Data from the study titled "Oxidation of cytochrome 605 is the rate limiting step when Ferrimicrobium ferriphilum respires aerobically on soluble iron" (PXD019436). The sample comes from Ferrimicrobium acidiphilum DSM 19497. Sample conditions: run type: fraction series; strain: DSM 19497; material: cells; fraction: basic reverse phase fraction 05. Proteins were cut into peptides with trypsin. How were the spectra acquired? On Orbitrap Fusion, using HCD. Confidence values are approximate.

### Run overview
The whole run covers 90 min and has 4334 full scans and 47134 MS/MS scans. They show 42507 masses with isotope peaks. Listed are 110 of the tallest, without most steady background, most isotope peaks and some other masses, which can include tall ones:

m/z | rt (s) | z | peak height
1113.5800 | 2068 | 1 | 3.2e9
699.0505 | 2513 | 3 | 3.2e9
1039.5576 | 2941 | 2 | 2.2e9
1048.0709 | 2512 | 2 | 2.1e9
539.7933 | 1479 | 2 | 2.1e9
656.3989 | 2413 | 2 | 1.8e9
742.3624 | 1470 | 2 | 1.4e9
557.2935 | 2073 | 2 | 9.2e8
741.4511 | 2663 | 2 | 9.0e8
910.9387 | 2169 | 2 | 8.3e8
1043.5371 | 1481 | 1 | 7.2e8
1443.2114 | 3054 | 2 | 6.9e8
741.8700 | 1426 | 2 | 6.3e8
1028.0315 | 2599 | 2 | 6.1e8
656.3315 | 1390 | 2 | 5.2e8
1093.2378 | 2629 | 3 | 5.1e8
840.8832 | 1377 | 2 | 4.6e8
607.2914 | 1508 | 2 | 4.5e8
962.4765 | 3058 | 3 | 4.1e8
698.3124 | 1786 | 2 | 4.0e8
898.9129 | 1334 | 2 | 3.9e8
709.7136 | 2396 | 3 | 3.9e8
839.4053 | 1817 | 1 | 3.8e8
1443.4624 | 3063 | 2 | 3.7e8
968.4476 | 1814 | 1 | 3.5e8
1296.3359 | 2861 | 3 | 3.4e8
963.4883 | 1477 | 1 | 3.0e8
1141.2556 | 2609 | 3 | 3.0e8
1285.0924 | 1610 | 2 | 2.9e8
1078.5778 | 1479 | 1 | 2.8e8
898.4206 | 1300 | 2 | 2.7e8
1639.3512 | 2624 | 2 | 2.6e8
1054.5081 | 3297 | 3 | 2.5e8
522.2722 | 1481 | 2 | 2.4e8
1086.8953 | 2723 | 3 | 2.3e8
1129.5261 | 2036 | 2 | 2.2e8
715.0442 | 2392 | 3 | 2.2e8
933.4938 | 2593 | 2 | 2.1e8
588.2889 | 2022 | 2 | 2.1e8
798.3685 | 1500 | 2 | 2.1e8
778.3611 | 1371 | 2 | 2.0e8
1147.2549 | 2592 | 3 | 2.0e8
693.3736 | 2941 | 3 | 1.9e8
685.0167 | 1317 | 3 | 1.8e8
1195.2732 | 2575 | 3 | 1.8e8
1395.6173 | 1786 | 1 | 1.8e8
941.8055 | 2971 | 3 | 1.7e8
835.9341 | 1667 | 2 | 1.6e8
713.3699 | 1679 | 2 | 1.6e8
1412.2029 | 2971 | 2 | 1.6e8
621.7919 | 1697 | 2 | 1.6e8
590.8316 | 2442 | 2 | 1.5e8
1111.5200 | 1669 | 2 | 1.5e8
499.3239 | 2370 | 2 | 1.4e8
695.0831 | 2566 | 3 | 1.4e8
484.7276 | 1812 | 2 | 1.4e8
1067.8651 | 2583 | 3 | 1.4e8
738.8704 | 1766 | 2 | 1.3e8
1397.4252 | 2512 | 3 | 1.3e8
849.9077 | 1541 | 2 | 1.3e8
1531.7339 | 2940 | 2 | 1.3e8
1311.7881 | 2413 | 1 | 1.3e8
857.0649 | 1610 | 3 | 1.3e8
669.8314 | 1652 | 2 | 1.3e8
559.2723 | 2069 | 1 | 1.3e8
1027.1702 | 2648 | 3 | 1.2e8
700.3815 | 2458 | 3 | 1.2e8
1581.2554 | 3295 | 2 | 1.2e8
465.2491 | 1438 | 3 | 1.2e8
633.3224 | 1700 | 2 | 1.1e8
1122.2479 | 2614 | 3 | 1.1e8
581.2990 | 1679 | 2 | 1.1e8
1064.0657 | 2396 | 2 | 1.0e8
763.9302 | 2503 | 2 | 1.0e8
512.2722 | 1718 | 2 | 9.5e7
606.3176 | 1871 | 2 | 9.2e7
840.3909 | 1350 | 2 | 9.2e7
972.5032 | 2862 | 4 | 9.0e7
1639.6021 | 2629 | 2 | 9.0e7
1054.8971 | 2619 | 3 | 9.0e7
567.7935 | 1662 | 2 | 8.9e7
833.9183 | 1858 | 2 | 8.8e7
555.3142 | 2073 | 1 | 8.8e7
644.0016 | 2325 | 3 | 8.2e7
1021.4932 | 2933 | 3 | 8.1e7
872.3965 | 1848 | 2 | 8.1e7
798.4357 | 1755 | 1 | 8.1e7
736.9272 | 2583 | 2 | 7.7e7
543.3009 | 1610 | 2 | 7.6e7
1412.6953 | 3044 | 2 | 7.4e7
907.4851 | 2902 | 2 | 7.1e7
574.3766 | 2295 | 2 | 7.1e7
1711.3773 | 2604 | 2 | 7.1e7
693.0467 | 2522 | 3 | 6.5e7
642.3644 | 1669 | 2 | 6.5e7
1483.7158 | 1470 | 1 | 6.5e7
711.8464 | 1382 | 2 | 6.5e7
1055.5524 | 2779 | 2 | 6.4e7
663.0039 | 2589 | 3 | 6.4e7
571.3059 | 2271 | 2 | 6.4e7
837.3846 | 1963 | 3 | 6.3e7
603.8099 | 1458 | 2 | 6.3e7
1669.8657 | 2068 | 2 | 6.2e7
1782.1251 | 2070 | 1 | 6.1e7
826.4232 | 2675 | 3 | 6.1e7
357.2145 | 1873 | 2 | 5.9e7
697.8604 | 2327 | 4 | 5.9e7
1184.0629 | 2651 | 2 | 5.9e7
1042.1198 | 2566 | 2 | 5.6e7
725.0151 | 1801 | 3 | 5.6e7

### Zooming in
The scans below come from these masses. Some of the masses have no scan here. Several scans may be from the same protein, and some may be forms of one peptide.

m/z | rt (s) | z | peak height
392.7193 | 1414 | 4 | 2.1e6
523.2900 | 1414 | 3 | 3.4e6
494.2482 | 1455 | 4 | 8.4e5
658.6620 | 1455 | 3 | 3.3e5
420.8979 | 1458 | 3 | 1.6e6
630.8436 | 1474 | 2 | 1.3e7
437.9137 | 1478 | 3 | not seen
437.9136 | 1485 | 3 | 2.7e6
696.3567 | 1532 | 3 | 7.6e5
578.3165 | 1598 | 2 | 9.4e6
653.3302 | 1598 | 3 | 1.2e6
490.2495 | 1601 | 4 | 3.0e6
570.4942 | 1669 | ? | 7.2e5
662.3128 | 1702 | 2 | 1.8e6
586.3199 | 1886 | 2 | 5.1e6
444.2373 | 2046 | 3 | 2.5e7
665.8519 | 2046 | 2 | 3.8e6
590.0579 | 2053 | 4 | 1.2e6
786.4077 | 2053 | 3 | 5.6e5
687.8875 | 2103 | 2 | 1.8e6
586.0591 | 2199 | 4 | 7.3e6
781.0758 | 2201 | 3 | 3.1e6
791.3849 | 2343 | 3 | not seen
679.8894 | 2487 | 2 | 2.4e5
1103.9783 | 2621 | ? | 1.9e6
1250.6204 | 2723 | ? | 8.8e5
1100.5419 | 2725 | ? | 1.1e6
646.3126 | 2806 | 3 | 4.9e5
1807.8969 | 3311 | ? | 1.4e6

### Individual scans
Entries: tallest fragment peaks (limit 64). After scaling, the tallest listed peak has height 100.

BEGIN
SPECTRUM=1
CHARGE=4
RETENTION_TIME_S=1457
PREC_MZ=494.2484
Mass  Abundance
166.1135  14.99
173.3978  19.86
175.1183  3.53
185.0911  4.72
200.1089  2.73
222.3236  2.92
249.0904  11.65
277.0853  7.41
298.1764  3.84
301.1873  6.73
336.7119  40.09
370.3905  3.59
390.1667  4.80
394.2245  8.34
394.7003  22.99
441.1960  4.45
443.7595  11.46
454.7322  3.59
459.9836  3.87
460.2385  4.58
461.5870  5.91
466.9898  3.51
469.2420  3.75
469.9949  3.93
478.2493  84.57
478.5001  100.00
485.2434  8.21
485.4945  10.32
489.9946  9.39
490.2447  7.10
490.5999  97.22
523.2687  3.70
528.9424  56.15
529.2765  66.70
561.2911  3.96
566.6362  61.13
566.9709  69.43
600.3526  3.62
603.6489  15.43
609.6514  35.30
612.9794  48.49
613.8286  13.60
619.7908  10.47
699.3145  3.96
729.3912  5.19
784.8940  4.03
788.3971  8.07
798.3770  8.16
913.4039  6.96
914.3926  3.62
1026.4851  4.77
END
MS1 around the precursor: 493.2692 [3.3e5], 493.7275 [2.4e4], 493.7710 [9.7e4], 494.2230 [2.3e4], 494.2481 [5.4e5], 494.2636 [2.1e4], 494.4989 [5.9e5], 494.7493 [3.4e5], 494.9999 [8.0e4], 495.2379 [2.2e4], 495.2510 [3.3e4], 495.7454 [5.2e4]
Matched peaks: y2++ 166.1135; y1 175.1183; a2 249.0904; b2 277.0853; y5++ 336.7119; b3 390.1667; y6++ 394.2245; b4-CH4SO 441.1960; y7++ 443.7595; y11+++ 461.5870; precursor-CH4SO++++ 478.2493; precursor-CH4SO++++ M+1 478.5001; precursor-NH3++++ 489.9946; precursor-NH3++++ M+1 490.2447; y12+++ 490.5999; y13+++ 528.9424; y13+++ M+1 529.2765; y14+++ 566.6362; y14+++ M+1 566.9709; y15+++ 609.6514; y10++ 613.8286
Top hit: M[+15.9949]EIDSRPNEVDIVERR - very high, 99%

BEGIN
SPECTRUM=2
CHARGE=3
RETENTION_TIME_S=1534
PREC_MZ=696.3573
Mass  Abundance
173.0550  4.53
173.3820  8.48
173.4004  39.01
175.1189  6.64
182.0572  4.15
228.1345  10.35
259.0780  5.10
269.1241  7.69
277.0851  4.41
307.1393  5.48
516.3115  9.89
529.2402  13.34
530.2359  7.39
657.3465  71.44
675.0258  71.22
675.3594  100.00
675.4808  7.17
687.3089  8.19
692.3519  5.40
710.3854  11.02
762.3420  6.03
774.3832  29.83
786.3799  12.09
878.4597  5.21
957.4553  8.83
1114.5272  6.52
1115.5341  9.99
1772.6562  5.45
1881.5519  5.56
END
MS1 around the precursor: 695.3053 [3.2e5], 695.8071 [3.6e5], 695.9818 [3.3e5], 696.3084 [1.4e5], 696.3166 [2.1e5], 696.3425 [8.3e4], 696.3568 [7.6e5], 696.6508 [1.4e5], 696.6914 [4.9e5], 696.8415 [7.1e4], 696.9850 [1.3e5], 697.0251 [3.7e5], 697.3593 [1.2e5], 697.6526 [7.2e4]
Matched peaks: y1 175.1189; y4 516.3115; b4-NH3 529.2402; y11++ 657.3465; precursor-CH4SO+++ 675.0258; precursor-CH4SO+++ M+1 675.3594; b6-CH4SO 710.3854; b6 774.3832; b13++ 786.3799
Top hit: LRM[+15.9949]EIDSRPNEVDIVER - low, 60%

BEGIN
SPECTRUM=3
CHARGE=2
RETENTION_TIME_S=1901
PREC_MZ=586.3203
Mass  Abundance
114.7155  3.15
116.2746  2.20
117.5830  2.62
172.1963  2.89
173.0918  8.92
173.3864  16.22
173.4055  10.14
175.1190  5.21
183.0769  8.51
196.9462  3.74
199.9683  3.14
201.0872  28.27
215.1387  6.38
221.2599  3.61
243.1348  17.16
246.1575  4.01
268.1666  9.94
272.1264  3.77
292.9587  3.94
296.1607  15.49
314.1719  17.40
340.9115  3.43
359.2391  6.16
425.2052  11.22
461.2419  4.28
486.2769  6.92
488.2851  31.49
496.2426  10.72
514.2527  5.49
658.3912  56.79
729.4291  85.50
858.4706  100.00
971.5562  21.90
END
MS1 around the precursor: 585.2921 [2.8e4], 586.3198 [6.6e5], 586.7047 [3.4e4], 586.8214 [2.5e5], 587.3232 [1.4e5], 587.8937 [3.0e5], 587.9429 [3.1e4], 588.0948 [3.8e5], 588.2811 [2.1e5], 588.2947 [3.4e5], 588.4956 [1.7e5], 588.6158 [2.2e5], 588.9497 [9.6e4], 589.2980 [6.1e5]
Matched peaks: a2 173.0918; y1 175.1190; b2-H2O 183.0769; b2 201.0872; int IE-CO 215.1387; int IE 243.1348; y2 246.1575; int EAA 272.1264; b3-H2O 296.1607; b3 314.1719; y3 359.2391; b4-H2O 425.2052; y9++ 486.2769; y4 488.2851; b5-H2O 496.2426; b5 514.2527; y6 658.3912; y7 729.4291; y8 858.4706; y9 971.5562
Top hit: EAIEAAVELAR - very high, 99%

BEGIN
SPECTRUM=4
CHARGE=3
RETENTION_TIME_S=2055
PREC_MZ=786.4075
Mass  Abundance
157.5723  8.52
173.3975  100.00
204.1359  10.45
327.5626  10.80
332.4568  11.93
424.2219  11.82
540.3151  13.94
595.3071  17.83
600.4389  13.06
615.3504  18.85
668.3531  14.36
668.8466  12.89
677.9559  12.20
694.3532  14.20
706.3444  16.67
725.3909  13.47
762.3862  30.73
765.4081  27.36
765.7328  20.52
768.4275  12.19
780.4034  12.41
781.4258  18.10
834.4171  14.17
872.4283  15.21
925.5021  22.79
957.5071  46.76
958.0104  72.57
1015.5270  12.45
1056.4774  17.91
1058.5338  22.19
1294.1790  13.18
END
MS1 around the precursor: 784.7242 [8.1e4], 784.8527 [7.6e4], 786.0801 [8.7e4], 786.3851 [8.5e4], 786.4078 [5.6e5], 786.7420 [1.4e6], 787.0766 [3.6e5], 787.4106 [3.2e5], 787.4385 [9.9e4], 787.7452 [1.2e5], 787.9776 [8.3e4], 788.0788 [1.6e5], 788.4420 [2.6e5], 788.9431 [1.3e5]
Matched peaks: y2 204.1359; y6-H2O 540.3151; y7 615.3504; b13++ 668.3531; y8 762.3862; precursor-H2O+++ 780.4034; b8 834.4171; y18++ 957.5071; y18++ M+1 958.0104; y20++ 1058.5338
Top hit: AGLSDPHRPIGSFLFM[+15.9949]GPTGVGK - high, 90%

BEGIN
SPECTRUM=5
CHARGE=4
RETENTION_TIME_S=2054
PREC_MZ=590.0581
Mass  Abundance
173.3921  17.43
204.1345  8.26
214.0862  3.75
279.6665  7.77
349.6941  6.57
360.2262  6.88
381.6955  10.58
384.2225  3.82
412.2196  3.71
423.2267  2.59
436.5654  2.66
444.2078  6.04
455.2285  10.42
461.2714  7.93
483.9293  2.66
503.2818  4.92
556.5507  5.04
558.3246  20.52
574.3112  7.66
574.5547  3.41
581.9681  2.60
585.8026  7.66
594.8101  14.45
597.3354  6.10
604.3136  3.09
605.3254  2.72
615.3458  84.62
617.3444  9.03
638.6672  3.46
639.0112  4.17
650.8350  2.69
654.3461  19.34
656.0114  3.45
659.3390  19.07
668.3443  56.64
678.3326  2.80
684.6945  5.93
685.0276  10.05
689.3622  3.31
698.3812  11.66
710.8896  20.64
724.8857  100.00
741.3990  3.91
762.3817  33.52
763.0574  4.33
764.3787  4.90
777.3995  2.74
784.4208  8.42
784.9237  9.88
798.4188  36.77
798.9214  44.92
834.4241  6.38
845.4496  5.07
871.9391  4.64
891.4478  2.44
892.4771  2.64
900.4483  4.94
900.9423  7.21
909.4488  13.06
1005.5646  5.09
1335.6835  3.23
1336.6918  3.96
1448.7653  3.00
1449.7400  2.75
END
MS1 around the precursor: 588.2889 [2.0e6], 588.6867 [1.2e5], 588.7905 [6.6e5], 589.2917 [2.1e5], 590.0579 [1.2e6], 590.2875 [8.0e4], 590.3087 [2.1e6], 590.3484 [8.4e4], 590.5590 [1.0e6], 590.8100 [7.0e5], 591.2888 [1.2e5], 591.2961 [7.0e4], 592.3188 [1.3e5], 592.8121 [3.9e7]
Same neutral mass as scan 4, in a different charge state and at about the same time. The peaks in common include scan 4's b8, b13++, y2, y7 and y8.
Matched peaks: y2 204.1345; y6++ 279.6665; y8-CH4SO++ 349.6941; y4 360.2262; y8++ 381.6955; int PTGVG 412.2196; y9-CH4SO++ 423.2267; b5 444.2078; y9++ 455.2285; y5 461.2714; y6 558.3246; precursor-NH3++++ 585.8026; b12++ 594.8101; y7-H2O 597.3354; y7 615.3458; y18+++ 638.6672; b13-H2O++ 659.3390; b13++ 668.3443; y8-CH4SO 698.3812; b14++ 724.8857; y8 762.3817; b15++ 798.4188; b15++ M+1 798.9214; b8 834.4241; y9-CH4SO 845.4496; b16++ 871.9391; y9-H2O 891.4478; b17++ 900.4483; b17++ M+1 900.9423; y9 909.4488; b13 1335.6835; b13 M+1 1336.6918; b14 1448.7653
Top hit: AGLSDPHRPIGSFLFM[+15.9949]GPTGVGK - very high, 99%

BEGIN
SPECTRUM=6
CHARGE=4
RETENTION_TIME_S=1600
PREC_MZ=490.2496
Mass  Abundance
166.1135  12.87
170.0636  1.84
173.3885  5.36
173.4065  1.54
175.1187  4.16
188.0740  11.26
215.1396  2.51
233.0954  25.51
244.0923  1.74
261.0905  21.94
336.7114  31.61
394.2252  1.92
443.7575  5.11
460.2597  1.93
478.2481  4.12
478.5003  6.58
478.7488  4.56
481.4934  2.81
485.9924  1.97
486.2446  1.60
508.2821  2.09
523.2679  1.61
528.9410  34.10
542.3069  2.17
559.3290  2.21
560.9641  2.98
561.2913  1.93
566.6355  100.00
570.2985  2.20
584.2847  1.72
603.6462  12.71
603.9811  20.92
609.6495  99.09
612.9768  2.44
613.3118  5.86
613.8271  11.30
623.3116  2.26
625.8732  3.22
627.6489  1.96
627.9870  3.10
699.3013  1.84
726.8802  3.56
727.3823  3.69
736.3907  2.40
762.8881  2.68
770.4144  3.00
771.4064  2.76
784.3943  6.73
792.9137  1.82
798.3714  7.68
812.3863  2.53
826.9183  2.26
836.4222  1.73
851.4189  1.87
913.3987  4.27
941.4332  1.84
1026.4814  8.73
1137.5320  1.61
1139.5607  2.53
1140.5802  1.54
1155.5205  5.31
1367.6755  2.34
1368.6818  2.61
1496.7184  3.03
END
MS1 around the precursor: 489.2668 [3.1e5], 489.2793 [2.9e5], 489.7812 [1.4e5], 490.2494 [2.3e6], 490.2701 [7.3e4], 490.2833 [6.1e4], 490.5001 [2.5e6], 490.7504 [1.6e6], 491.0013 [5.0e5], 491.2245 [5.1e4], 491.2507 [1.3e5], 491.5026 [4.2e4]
Compared with scan 1, the neutral mass is about 16.00 Da lighter. Shared peaks include that scan's y2++, y5++, y6++, y7++, y10++, y13+++, y14+++ and y15+++. Shifted by that mass: that scan's b2 to 261.0905.
Matched peaks: y2++ 166.1135; y1 175.1187; a2 233.0954; int NE 244.0923; b2 261.0905; y5++ 336.7114; y6++ 394.2252; y7++ 443.7575; y3 460.2597; precursor-NH3++++ 485.9924; precursor-NH3++++ M+1 486.2446; y8++ 508.2821; y13+++ 528.9410; y4-NH3 542.3069; y4 559.3290; y14+++ 566.6355; y15+++ 609.6495; y10++ 613.8271; y12-NH3++ 726.8802; y12-NH3++ M+1 727.3823; y6-NH3 770.4144; y13-NH3++ 784.3943; y13++ 792.9137
Top hit: MEIDSRPNEVDIVERR - very high, 99%

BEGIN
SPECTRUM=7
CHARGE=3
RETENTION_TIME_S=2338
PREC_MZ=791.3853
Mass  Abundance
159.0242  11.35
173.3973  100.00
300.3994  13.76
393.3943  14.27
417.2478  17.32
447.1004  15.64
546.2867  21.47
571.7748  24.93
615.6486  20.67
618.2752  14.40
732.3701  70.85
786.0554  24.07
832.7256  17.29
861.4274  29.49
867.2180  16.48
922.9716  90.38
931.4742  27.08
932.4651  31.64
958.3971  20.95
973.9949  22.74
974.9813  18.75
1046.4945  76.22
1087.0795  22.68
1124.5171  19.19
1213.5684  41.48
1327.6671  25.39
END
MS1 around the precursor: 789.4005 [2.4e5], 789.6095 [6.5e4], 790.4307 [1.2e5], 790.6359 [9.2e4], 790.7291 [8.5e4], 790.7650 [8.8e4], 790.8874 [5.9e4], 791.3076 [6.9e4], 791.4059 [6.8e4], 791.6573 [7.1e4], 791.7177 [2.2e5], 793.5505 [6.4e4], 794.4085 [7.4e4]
Matched peaks: y3 417.2478; y4 546.2867; b10++ 571.7748; y5 732.3701; y7 932.4651; b8 958.3971; y8 1046.4945; b10-H2O 1124.5171; b11 1213.5684
Top hit: ELADDREELAALNAQ[+0.9840]WQ[+0.9840]LER - moderate, 70%; ELADDREELAALN[+0.9840]AQWQ[+0.9840]LER - very low, 15%
Too few site-determining ions to place the modification firmly.

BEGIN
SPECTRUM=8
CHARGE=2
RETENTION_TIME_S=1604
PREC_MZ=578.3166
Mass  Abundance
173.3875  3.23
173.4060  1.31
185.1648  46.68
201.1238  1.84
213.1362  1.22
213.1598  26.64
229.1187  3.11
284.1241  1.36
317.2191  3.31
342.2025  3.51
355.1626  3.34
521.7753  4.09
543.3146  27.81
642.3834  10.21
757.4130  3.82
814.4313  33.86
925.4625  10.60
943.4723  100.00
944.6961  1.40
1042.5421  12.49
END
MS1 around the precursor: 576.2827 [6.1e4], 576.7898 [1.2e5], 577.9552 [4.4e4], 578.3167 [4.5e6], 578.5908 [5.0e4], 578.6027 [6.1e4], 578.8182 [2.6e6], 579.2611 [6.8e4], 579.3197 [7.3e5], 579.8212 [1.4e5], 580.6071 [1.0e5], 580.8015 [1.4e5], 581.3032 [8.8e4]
Matched peaks: a2 185.1648; int VE-CO 201.1238; b2 213.1598; int VE 229.1187; int PEG 284.1241; y3 317.2191; b3 342.2025; y10++ 521.7753; y5 543.3146; y6 642.3834; y7 757.4130; y8 814.4313; y9-H2O 925.4625; y9 943.4723; y10 1042.5421
Top hit: IVEGDVPEGLK - very high, 99%

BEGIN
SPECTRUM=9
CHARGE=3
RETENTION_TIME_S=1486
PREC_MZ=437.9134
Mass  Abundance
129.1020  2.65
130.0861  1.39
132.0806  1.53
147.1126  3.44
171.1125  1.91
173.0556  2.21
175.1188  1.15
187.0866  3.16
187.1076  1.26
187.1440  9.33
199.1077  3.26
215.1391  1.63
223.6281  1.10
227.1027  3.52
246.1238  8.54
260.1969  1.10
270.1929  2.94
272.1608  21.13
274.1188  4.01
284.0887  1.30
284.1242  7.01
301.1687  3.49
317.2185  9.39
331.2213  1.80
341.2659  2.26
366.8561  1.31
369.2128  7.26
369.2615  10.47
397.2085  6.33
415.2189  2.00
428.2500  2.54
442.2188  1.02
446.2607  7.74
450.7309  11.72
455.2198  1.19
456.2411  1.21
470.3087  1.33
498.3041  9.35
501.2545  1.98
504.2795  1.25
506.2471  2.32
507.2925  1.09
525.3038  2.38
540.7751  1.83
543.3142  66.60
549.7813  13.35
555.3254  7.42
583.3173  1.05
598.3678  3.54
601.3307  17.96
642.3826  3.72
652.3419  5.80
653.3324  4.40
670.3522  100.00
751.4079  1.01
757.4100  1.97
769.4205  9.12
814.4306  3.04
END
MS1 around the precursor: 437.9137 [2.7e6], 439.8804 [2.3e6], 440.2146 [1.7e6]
Compared with scan 8, the neutral mass is about 156.10 Da heavier. The peaks in common include scan 8's y3, y5, y6, y7 and y8. Moved by the same mass: scan 8's b2 to 369.2615 (b3 here), b3 to 498.3041 (b4 here).
Matched peaks: y1-H2O 129.1020; y1-NH3 130.0861; y1 147.1126; int GL 171.1125; int GD 173.0556; int PE-CO 199.1077; int PE 227.1027; y2 260.1969; b2 270.1929; y5++ 272.1608; int PEG 284.1242; y3 317.2185; a3 341.2659; b3 369.2615; int PEGL 397.2085; y4-H2O 428.2500; y4 446.2607; a4 470.3087; b4 498.3041; y5-H2O 525.3038; y5 543.3142; b5 555.3254; b11++ 583.3173; y6 642.3826; b6-H2O 652.3419; b6-NH3 653.3324; b6 670.3522; b7-H2O 751.4079; y7 757.4100; b7 769.4205; y8 814.4306
Top hit: RIVEGDVPEGLK - very high, 99%

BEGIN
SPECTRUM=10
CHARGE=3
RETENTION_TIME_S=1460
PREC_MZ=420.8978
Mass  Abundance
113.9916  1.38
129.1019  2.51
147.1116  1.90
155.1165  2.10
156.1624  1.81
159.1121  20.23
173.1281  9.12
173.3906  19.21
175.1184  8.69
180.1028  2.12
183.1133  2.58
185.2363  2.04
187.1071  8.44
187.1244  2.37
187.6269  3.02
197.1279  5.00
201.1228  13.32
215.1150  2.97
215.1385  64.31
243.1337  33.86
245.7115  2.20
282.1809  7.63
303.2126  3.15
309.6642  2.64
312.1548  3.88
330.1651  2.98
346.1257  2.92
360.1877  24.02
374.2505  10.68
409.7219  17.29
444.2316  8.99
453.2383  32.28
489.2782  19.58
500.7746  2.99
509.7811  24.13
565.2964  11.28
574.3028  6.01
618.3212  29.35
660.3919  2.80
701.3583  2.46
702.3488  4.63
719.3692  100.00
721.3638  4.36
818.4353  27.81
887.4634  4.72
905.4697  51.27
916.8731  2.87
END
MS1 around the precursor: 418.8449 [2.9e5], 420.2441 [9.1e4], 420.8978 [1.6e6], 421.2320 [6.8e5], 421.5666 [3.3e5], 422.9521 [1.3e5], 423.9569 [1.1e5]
Matched peaks: int SV-CO 159.1121; int LS-CO 173.1281; y1 175.1184; int LS-H2O 183.1133; int SV 187.1071; y3++ 187.6269; int LS 201.1228; a2 215.1385; b2 243.1337; y2 303.2126; y5++ 309.6642; int ELS-H2O 312.1548; int ELS 330.1651; int TED 346.1257; y6++ 360.1877; y3 374.2505; y7++ 409.7219; y8-H2O++ 444.2316; y8++ 453.2383; y4 489.2782; y9-H2O++ 500.7746; y9++ 509.7811; y10-H2O++ 565.2964; y10++ 574.3028; y5 618.3212; y6-H2O 701.3583; y6-NH3 702.3488; y6 719.3692; y7 818.4353; y8-H2O 887.4634; y8 905.4697
Top hit: LELSVTEDAKR - very high, 99%

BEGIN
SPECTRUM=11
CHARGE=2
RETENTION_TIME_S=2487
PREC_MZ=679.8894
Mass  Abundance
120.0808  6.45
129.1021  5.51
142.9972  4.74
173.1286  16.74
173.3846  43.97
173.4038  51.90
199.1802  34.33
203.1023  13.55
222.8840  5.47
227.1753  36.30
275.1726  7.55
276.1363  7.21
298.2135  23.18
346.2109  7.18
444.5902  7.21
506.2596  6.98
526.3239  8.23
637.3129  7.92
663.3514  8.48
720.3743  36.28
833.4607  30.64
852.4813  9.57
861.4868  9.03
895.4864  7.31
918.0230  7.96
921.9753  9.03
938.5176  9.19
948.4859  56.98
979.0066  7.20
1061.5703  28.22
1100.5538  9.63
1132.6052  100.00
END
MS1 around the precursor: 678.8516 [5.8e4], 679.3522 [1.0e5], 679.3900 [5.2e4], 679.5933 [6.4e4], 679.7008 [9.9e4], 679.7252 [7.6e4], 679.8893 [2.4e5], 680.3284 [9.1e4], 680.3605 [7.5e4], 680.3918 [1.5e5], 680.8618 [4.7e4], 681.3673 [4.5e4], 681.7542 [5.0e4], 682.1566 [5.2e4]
Matched peaks: y1-H2O 129.1021; a2 199.1802; b2 227.1753; y3 275.1726; b3 298.2135; y4 346.2109; b5 526.3239; y7 663.3514; y8 720.3743; y9 833.4607; y10 948.4859; y11 1061.5703; y12 1132.6052
Top hit: LIALDLGSMVAGAK - very high, 99%

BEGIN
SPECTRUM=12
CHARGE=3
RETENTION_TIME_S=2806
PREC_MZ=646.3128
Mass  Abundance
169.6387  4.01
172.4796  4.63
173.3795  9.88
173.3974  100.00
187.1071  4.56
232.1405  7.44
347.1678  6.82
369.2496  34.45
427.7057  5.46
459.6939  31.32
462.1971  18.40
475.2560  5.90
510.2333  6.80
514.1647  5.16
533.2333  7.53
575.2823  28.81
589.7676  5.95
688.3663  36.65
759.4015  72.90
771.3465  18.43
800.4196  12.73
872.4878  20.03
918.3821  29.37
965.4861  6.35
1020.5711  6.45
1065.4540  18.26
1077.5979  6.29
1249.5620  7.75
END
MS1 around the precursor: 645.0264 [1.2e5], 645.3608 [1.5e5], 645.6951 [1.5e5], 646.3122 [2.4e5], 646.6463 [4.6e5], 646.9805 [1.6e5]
Matched peaks: y2 232.1405; y3 347.1678; b8++ 459.6939; y4 462.1971; b5 510.2333; b9++ 533.2333; y5 575.2823; b10++ 589.7676; y6 688.3663; y7 759.4015; b7 771.3465; y8 872.4878; b8 918.3821; b9 1065.4540; b11 1249.5620
Top hit: AHSDVFNM[+15.9949]FLAILDDGR - very high, 99%

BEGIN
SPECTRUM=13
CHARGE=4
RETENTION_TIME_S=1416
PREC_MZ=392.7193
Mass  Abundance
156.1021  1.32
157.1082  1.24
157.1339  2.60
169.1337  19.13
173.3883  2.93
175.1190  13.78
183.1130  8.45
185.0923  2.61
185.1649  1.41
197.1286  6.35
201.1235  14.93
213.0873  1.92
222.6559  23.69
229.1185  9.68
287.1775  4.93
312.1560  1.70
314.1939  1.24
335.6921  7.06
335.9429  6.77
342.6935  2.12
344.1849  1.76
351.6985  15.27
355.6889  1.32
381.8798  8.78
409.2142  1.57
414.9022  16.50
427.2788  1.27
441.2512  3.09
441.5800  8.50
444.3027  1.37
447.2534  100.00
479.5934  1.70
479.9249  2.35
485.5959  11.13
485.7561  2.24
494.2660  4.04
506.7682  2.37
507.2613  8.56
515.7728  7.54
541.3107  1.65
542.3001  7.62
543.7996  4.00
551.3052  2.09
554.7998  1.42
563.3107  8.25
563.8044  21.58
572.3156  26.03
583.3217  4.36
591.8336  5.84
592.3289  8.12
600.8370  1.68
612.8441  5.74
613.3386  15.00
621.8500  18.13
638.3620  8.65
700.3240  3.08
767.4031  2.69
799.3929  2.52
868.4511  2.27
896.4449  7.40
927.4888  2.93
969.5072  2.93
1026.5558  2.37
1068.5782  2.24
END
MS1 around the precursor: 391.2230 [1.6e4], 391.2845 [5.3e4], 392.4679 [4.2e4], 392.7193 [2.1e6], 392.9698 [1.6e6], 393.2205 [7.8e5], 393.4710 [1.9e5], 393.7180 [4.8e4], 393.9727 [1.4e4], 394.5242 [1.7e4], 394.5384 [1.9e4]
Matched peaks: y1-H2O 157.1082; int PV-CO 169.1337; y1 175.1190; int DP-CO 185.0923; int PV 197.1286; a2 201.1235; int DP 213.0873; y3++ 222.6559; b2 229.1185; y4++ 287.1775; int DPV 312.1560; y2-NH3 314.1939; y11++++ 335.6921; y11++++ M+1 335.9429; y5-H2O++ 342.6935; y8+++ 344.1849; y5++ 351.6985; y9+++ 381.8798; y6++ 409.2142; y10+++ 414.9022; y3-NH3 427.2788; y3 444.3027; y11+++ 447.2534; y12+++ 485.5959; y8-H2O++ 506.7682; y8-NH3++ 507.2613; y8++ 515.7728; y9-H2O++ 563.3107; y9-NH3++ 563.8044; y9++ 572.3156; y10-H2O++ 612.8441; y10-NH3++ 613.3386; y10++ 621.8500; int PVIGRD 638.3620
Top hit: IDPVIGRDEEIRR - very high, 99%

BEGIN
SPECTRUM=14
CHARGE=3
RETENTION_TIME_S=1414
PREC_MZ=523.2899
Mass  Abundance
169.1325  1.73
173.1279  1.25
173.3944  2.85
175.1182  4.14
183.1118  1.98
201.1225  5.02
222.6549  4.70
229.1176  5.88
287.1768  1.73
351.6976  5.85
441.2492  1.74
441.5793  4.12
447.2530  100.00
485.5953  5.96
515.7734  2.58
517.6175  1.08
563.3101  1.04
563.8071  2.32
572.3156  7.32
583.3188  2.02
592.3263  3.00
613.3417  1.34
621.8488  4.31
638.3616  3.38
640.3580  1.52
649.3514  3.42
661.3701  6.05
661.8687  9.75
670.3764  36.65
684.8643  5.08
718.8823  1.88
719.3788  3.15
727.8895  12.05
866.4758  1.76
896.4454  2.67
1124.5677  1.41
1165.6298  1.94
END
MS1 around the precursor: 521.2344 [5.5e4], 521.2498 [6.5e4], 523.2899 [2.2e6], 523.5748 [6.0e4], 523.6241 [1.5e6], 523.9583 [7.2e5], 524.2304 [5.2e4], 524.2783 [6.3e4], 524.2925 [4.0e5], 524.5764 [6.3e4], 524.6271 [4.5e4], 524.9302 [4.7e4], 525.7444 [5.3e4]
The same neutral mass as scan 13, in a different charge state and at about the same time. The peaks in common include scan 13's y3++, y4++, y5++, y8++, y9++, y10++, y11+++ and y12+++.
Matched peaks: y1 175.1182; a2 201.1225; y3++ 222.6549; b2 229.1176; y4++ 287.1768; y5++ 351.6976; y11+++ 447.2530; y12+++ 485.5953; y8++ 515.7734; precursor-NH3+++ 517.6175; y9-H2O++ 563.3101; y9-NH3++ 563.8071; y9++ 572.3156; y10-NH3++ 613.3417; y10++ 621.8488; int PVIGRD 638.3616; y11-H2O++ 661.3701; y11-NH3++ 661.8687; y11++ 670.3764; y12-H2O++ 718.8823; y12-NH3++ 719.3788; y12++ 727.8895; b8 866.4758; b10 1124.5677
Top hit: IDPVIGRDEEIRR - very high, 99%

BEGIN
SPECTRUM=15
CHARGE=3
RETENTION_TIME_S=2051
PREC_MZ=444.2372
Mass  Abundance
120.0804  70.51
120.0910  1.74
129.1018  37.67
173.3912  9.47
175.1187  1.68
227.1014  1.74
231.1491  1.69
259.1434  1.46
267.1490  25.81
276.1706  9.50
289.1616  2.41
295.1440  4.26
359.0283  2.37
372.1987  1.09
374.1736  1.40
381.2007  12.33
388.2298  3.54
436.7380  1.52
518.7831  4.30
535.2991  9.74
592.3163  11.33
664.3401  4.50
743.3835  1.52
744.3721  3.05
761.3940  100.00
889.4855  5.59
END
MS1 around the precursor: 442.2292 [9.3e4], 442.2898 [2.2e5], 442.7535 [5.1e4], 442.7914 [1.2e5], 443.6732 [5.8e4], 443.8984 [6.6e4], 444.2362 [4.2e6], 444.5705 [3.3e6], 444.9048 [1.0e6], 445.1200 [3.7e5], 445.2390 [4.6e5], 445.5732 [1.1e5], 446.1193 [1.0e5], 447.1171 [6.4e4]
Matched peaks: imm F 120.0804; y1 175.1187; int PE 227.1014; a2 267.1490; int FK 276.1706; y2 289.1616; b2 295.1440; y6-H2O++ 372.1987; int PEF 374.1736; y6++ 381.2007; y3 388.2298; y7-NH3++ 436.7380; y8++ 518.7831; y4 535.2991; y9++ 592.3163; y5 664.3401; y6-H2O 743.3835; y6-NH3 744.3721; y6 761.3940; y7 889.4855
Top hit: FFFKPEFVNR - very high, 99%

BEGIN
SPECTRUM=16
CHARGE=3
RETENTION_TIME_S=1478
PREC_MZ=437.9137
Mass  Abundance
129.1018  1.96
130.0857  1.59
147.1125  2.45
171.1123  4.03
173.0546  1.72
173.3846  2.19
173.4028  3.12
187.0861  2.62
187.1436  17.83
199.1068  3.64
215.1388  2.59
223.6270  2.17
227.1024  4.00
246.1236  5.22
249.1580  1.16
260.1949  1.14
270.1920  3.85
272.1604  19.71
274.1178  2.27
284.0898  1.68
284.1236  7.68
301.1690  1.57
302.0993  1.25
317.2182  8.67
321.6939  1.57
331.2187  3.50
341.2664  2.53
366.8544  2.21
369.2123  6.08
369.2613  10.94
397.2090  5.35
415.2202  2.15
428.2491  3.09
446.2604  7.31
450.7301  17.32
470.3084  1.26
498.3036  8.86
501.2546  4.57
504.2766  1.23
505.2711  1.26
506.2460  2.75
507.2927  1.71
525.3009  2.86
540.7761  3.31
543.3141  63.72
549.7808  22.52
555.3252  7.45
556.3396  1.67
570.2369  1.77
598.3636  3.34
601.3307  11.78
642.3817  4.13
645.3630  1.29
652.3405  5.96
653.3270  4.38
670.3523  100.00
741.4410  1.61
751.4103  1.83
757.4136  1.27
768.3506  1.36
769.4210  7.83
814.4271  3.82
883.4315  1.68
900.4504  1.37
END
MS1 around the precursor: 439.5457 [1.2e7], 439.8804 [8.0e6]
Same precursor as scan 9 and at about the same time. The peaks in common include that scan's y2, y3, y4, y5, y5++, y6, y7 and y8.
Matched peaks: y1-H2O 129.1018; y1-NH3 130.0857; y1 147.1125; int GL 171.1123; int GD 173.0546; int PE-CO 199.1068; int PE 227.1024; y2 260.1949; b2 270.1920; y5++ 272.1604; int EGD-H2O 284.0898; int PEG 284.1236; int EGD 302.0993; y3 317.2182; y6++ 321.6939; a3 341.2664; b3 369.2613; int PEGL 397.2090; y4-H2O 428.2491; y4 446.2604; a4 470.3084; b4 498.3036; y5-H2O 525.3009; y5 543.3141; b5 555.3252; y6 642.3817; b6-H2O 652.3405; b6-NH3 653.3270; b6 670.3523; b7-H2O 751.4103; y7 757.4136; b7 769.4210; y8 814.4271
Top hit: RIVEGDVPEGLK - very high, 99%

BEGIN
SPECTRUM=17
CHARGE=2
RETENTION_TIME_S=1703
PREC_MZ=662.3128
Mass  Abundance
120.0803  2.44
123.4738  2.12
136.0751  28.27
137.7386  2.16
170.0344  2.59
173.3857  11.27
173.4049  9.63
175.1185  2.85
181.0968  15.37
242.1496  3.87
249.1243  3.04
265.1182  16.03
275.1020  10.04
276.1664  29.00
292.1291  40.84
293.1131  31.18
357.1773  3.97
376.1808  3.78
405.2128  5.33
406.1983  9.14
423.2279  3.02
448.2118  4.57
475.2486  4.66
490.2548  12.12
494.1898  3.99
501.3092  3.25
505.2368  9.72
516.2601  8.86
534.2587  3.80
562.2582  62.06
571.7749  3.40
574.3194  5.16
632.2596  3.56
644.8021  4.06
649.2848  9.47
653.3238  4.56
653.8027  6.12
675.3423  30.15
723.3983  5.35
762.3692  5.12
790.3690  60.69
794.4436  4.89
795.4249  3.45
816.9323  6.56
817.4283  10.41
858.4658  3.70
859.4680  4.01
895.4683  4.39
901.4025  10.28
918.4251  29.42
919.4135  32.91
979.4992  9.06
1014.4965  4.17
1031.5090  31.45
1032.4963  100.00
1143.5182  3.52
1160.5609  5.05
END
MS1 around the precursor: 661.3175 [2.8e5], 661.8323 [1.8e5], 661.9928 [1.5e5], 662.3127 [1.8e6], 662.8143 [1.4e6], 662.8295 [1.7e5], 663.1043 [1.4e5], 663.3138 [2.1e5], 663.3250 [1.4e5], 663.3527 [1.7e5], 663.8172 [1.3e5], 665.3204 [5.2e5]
Matched peaks: imm Y 136.0751; y1 175.1185; int QL 242.1496; b2-NH3 275.1020; y2 276.1664; b2 292.1291; b3 405.2128; y4 448.2118; y5 505.2368; b4 534.2587; y6 562.2582; y11-H2O++ 571.7749; b5-NH3 632.2596; b5 649.2848; precursor-NH3++ 653.8027; y7 675.3423; b6 762.3692; y8 790.3690; y9-H2O 901.4025; y9 919.4135; y10 1032.4963; y11-NH3 1143.5182; y11 1160.5609
Top hit: YQLQ[+0.9840]DLGGGDTR - high, 85%; YQ[+0.9840]LQDLGGGDTR - very low, 10%
Too few site-determining ions to place the modification firmly.

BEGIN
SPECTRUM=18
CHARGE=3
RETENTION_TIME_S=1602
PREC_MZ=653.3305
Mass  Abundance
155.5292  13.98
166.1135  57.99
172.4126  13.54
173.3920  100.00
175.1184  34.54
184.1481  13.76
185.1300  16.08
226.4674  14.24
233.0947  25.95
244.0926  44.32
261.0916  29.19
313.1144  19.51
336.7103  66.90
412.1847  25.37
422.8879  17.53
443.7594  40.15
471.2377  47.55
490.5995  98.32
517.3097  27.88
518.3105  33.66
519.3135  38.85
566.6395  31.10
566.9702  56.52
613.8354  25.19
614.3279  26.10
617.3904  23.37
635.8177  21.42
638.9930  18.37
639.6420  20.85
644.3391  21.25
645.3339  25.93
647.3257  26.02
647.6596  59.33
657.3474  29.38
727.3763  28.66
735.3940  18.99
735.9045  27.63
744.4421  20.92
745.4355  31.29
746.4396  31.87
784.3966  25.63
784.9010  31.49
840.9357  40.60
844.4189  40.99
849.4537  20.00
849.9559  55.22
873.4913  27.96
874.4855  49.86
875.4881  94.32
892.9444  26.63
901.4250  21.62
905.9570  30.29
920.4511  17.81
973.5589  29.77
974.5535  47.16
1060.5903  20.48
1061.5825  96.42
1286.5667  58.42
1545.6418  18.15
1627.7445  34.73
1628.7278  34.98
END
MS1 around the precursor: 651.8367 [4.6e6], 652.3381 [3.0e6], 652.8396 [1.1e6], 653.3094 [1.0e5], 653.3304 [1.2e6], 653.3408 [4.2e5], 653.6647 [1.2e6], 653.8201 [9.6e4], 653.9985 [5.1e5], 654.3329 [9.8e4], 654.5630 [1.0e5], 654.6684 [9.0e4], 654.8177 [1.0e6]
Same neutral mass as scan 6, at another charge and at about the same time. Shared peaks include that scan's b2, y1, y2++, y5++, y7++, y10++ and y14+++.
Matched peaks: y2++ 166.1135; y1 175.1184; a2 233.0947; b2 261.0916; y5++ 336.7103; y7++ 443.7594; y14+++ 566.6395; y14+++ M+1 566.9702; y10++ 613.8354; precursor-H2O+++ 647.3257; precursor-NH3+++ 647.6596; y12++ 735.3940; y13-NH3++ 784.3966; y13-NH3++ M+1 784.9010; y14-NH3++ 840.9357; y14++ 849.4537; b11 1286.5667; b14 1627.7445
Top hit: MEIDSRPNEVDIVERR - high, 90%

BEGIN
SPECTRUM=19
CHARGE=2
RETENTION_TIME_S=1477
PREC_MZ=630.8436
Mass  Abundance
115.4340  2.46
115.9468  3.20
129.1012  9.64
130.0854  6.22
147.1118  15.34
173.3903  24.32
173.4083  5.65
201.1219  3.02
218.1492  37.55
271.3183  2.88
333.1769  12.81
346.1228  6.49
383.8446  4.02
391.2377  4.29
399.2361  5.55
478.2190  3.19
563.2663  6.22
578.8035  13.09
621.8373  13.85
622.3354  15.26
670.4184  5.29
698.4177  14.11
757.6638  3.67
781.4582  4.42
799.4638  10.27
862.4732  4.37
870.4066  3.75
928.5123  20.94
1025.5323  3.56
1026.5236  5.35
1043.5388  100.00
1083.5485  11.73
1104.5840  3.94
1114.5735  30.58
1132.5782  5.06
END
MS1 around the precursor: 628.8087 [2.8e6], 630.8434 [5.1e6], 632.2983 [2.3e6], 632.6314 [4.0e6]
Matched peaks: y1-H2O 129.1012; y1-NH3 130.0854; y1 147.1118; y2-NH3 201.1219; y2 218.1492; y3 333.1769; int TED 346.1228; b7-H2O++ 391.2377; b3 399.2361; y5 563.2663; precursor-H2O++ 621.8373; precursor-NH3++ 622.3354; b6 698.4177; b7-H2O 781.4582; b7 799.4638; b8 928.5123; b9-H2O 1025.5323; b9-NH3 1026.5236; b9 1043.5388; y10 1104.5840; b10 1114.5735
Top hit: RLELSVTEDAK - very high, 99%

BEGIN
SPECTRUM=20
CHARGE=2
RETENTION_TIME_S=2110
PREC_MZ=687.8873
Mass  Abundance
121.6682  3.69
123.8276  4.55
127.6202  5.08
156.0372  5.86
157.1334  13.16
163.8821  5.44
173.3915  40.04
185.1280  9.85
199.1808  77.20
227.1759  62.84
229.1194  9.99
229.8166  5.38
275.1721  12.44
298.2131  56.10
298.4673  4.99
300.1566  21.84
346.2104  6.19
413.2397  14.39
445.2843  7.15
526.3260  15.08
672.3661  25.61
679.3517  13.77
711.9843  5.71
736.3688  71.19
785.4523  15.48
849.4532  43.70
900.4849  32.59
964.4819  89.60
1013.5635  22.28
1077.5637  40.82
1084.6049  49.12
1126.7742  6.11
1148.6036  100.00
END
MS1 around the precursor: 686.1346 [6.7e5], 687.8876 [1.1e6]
Compared with scan 11, the neutral mass is about 16.00 Da heavier. Shared peaks include scan 11's b2, b3, b5, y3 and y4. Shifted by that mass: scan 11's y7 to 679.3517, y8 to 736.3688, y9 to 849.4532, y10 to 964.4819, y11 to 1077.5637.
Matched peaks: int IA-CO 157.1334; int IA 185.1280; a2 199.1808; b2 227.1759; int LD 229.1194; y3 275.1721; b3 298.2131; int ALD 300.1566; y4 346.2104; int IALD 413.2397; b5 526.3260; y8-CH4SO 672.3661; y7 679.3517; y8 736.3688; y9-CH4SO 785.4523; y9 849.4532; y10-CH4SO 900.4849; y10 964.4819; y11-CH4SO 1013.5635; y11 1077.5637; y12-CH4SO 1084.6049; y12 1148.6036
Top hit: LIALDLGSM[+15.9949]VAGAK - very high, 99%

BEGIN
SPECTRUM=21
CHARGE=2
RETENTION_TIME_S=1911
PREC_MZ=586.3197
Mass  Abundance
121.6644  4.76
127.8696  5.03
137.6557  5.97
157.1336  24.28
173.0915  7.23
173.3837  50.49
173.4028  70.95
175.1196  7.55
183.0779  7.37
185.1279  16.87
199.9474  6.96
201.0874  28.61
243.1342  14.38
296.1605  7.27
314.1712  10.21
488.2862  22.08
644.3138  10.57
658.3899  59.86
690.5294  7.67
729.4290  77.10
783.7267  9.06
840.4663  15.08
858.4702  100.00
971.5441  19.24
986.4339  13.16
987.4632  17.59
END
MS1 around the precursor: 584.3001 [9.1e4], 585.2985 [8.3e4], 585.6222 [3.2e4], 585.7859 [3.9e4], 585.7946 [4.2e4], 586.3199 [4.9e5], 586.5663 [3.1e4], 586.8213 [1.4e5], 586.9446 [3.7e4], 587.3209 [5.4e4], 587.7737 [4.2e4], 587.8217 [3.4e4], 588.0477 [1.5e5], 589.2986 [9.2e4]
Same precursor as scan 3 and at about the same time. The peaks in common include that scan's b2, b3, y1, y4, y6, y7, y8 and y9.
Matched peaks: int AI-CO 157.1336; a2 173.0915; y1 175.1196; b2-H2O 183.0779; int AI 185.1279; b2 201.0874; int IE 243.1342; b3-H2O 296.1605; b3 314.1712; y4 488.2862; y6 658.3899; y7 729.4290; y8-H2O 840.4663; y8 858.4702; y9 971.5441
Top hit: EAIEAAVELAR - very high, 99%

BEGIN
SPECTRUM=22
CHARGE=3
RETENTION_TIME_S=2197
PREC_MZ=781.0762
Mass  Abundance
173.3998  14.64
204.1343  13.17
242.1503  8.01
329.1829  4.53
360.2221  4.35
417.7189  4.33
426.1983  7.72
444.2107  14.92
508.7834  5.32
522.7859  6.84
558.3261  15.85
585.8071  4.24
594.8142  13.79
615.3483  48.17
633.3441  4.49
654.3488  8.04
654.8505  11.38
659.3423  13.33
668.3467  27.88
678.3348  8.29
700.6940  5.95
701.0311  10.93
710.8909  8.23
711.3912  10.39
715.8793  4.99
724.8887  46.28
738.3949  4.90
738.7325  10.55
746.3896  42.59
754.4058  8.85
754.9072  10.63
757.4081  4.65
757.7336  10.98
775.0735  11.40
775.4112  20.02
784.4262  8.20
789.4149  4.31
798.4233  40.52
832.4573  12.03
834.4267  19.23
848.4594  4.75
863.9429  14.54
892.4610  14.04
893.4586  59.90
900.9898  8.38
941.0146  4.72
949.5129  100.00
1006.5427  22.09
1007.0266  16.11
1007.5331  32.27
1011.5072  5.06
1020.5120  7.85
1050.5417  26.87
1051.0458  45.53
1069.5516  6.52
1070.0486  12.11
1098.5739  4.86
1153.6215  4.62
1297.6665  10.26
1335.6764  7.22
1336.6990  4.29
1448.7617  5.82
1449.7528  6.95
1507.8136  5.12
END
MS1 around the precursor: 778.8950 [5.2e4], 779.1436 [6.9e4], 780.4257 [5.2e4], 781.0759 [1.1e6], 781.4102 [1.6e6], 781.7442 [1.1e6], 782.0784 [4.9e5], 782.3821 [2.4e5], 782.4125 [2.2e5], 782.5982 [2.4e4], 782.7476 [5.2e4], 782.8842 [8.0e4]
Against scan 4, the neutral mass is about 15.99 Da lighter. The peaks in common include that scan's b8, b13++, y2 and y7. Shifted by that mass, divided by the ion's charge: scan 4's y8 to 746.3896, y18++ to 949.5129, y20++ to 1050.5417.
Matched peaks: y2 204.1343; b3 242.1503; b4 329.1829; y4 360.2221; b8++ 417.7189; b5-H2O 426.1983; b5 444.2107; b10++ 522.7859; y6 558.3261; b12-H2O++ 585.8071; b12++ 594.8142; y7 615.3483; b13-H2O++ 659.3423; b13++ 668.3467; y20+++ 700.6940; y20+++ M+1 701.0311; b14-H2O++ 715.8793; b14++ 724.8887; y21+++ 738.3949; y21+++ M+1 738.7325; y8 746.3896; y15++ 754.4058; y15++ M+1 754.9072; precursor-H2O+++ 775.0735; precursor-H2O+++ M+1 775.4112; b15-H2O++ 789.4149; b15++ 798.4233; y16++ 832.4573; b8 834.4267; b16++ 863.9429; b17++ 892.4610; y9 893.4586; y17++ 900.9898; y18++ 949.5129; y10 1006.5427; y19++ 1007.0266; y19++ M+1 1007.5331; b20-NH3++ 1011.5072; y20++ 1050.5417; y20++ M+1 1051.0458; b21++ 1069.5516; b21++ M+1 1070.0486; y21-NH3++ 1098.5739; y11 1153.6215; y13 1297.6665; b13 1335.6764; b14 1448.7617; b14 M+1 1449.7528; y15 1507.8136
Top hit: AGLSDPHRPIGSFLFMGPTGVGK - very high, 99%

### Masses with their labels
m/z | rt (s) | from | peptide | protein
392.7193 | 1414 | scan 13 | IDPVIGRDEEIRR | clpB
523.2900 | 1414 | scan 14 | IDPVIGRDEEIRR | clpB
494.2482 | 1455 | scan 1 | M[+15.9949]EIDSRPNEVDIVERR | clpB
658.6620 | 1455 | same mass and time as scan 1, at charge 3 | M[+15.9949]EIDSRPNEVDIVERR | clpB
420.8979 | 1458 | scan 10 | LELSVTEDAKR | clpB
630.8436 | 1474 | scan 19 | RLELSVTEDAK | clpB
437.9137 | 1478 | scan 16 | RIVEGDVPEGLK | clpB
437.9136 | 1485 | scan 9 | RIVEGDVPEGLK | clpB
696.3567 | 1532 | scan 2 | LRM[+15.9949]EIDSRPNEVDIVER (uncertain) | clpB, if the peptide is right
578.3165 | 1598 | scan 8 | IVEGDVPEGLK | clpB
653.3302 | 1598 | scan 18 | MEIDSRPNEVDIVERR | clpB
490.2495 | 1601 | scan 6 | MEIDSRPNEVDIVERR | clpB
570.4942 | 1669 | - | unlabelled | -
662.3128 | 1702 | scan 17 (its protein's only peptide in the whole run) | YQLQ[+0.9840]DLGGGDTR (site uncertain) | Polyketide cyclase / dehydrase and lipid transport (A0A0D8FVR9) (rests on one peptide)
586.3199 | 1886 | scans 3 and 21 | EAIEAAVELAR | clpB
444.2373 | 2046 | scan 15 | FFFKPEFVNR | clpB
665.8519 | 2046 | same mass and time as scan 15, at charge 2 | FFFKPEFVNR | clpB
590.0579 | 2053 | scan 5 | AGLSDPHRPIGSFLFM[+15.9949]GPTGVGK | clpB
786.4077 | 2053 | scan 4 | AGLSDPHRPIGSFLFM[+15.9949]GPTGVGK | clpB
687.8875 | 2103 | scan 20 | LIALDLGSM[+15.9949]VAGAK | clpB
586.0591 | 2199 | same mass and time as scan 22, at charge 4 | AGLSDPHRPIGSFLFMGPTGVGK | clpB
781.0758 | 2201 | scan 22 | AGLSDPHRPIGSFLFMGPTGVGK | clpB
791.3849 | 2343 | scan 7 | ELADDREELAALNAQ[+0.9840]WQ[+0.9840]LER (site uncertain) | clpB
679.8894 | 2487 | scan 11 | LIALDLGSMVAGAK | clpB
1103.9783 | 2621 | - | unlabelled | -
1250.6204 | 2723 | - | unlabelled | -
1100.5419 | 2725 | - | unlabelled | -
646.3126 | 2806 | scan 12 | AHSDVFNM[+15.9949]FLAILDDGR | clpB
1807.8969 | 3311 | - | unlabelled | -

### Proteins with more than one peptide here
- Scans 1, 3, 4, 5, 6, 7, 8, 9, 10, 11, 12, 13, 14, 15, 16, 18, 19, 20, 21 and 22: 12 peptides of Chaperone protein ClpB (clpB, A0A0D8FVV8). These scans cover residues 12-22, 165-177, 210-221, 225-238, 391-406, 435-454, 580-602, 673-689, 717-726 and 760-771 of its 826 residues. Scan 2 may belong here too.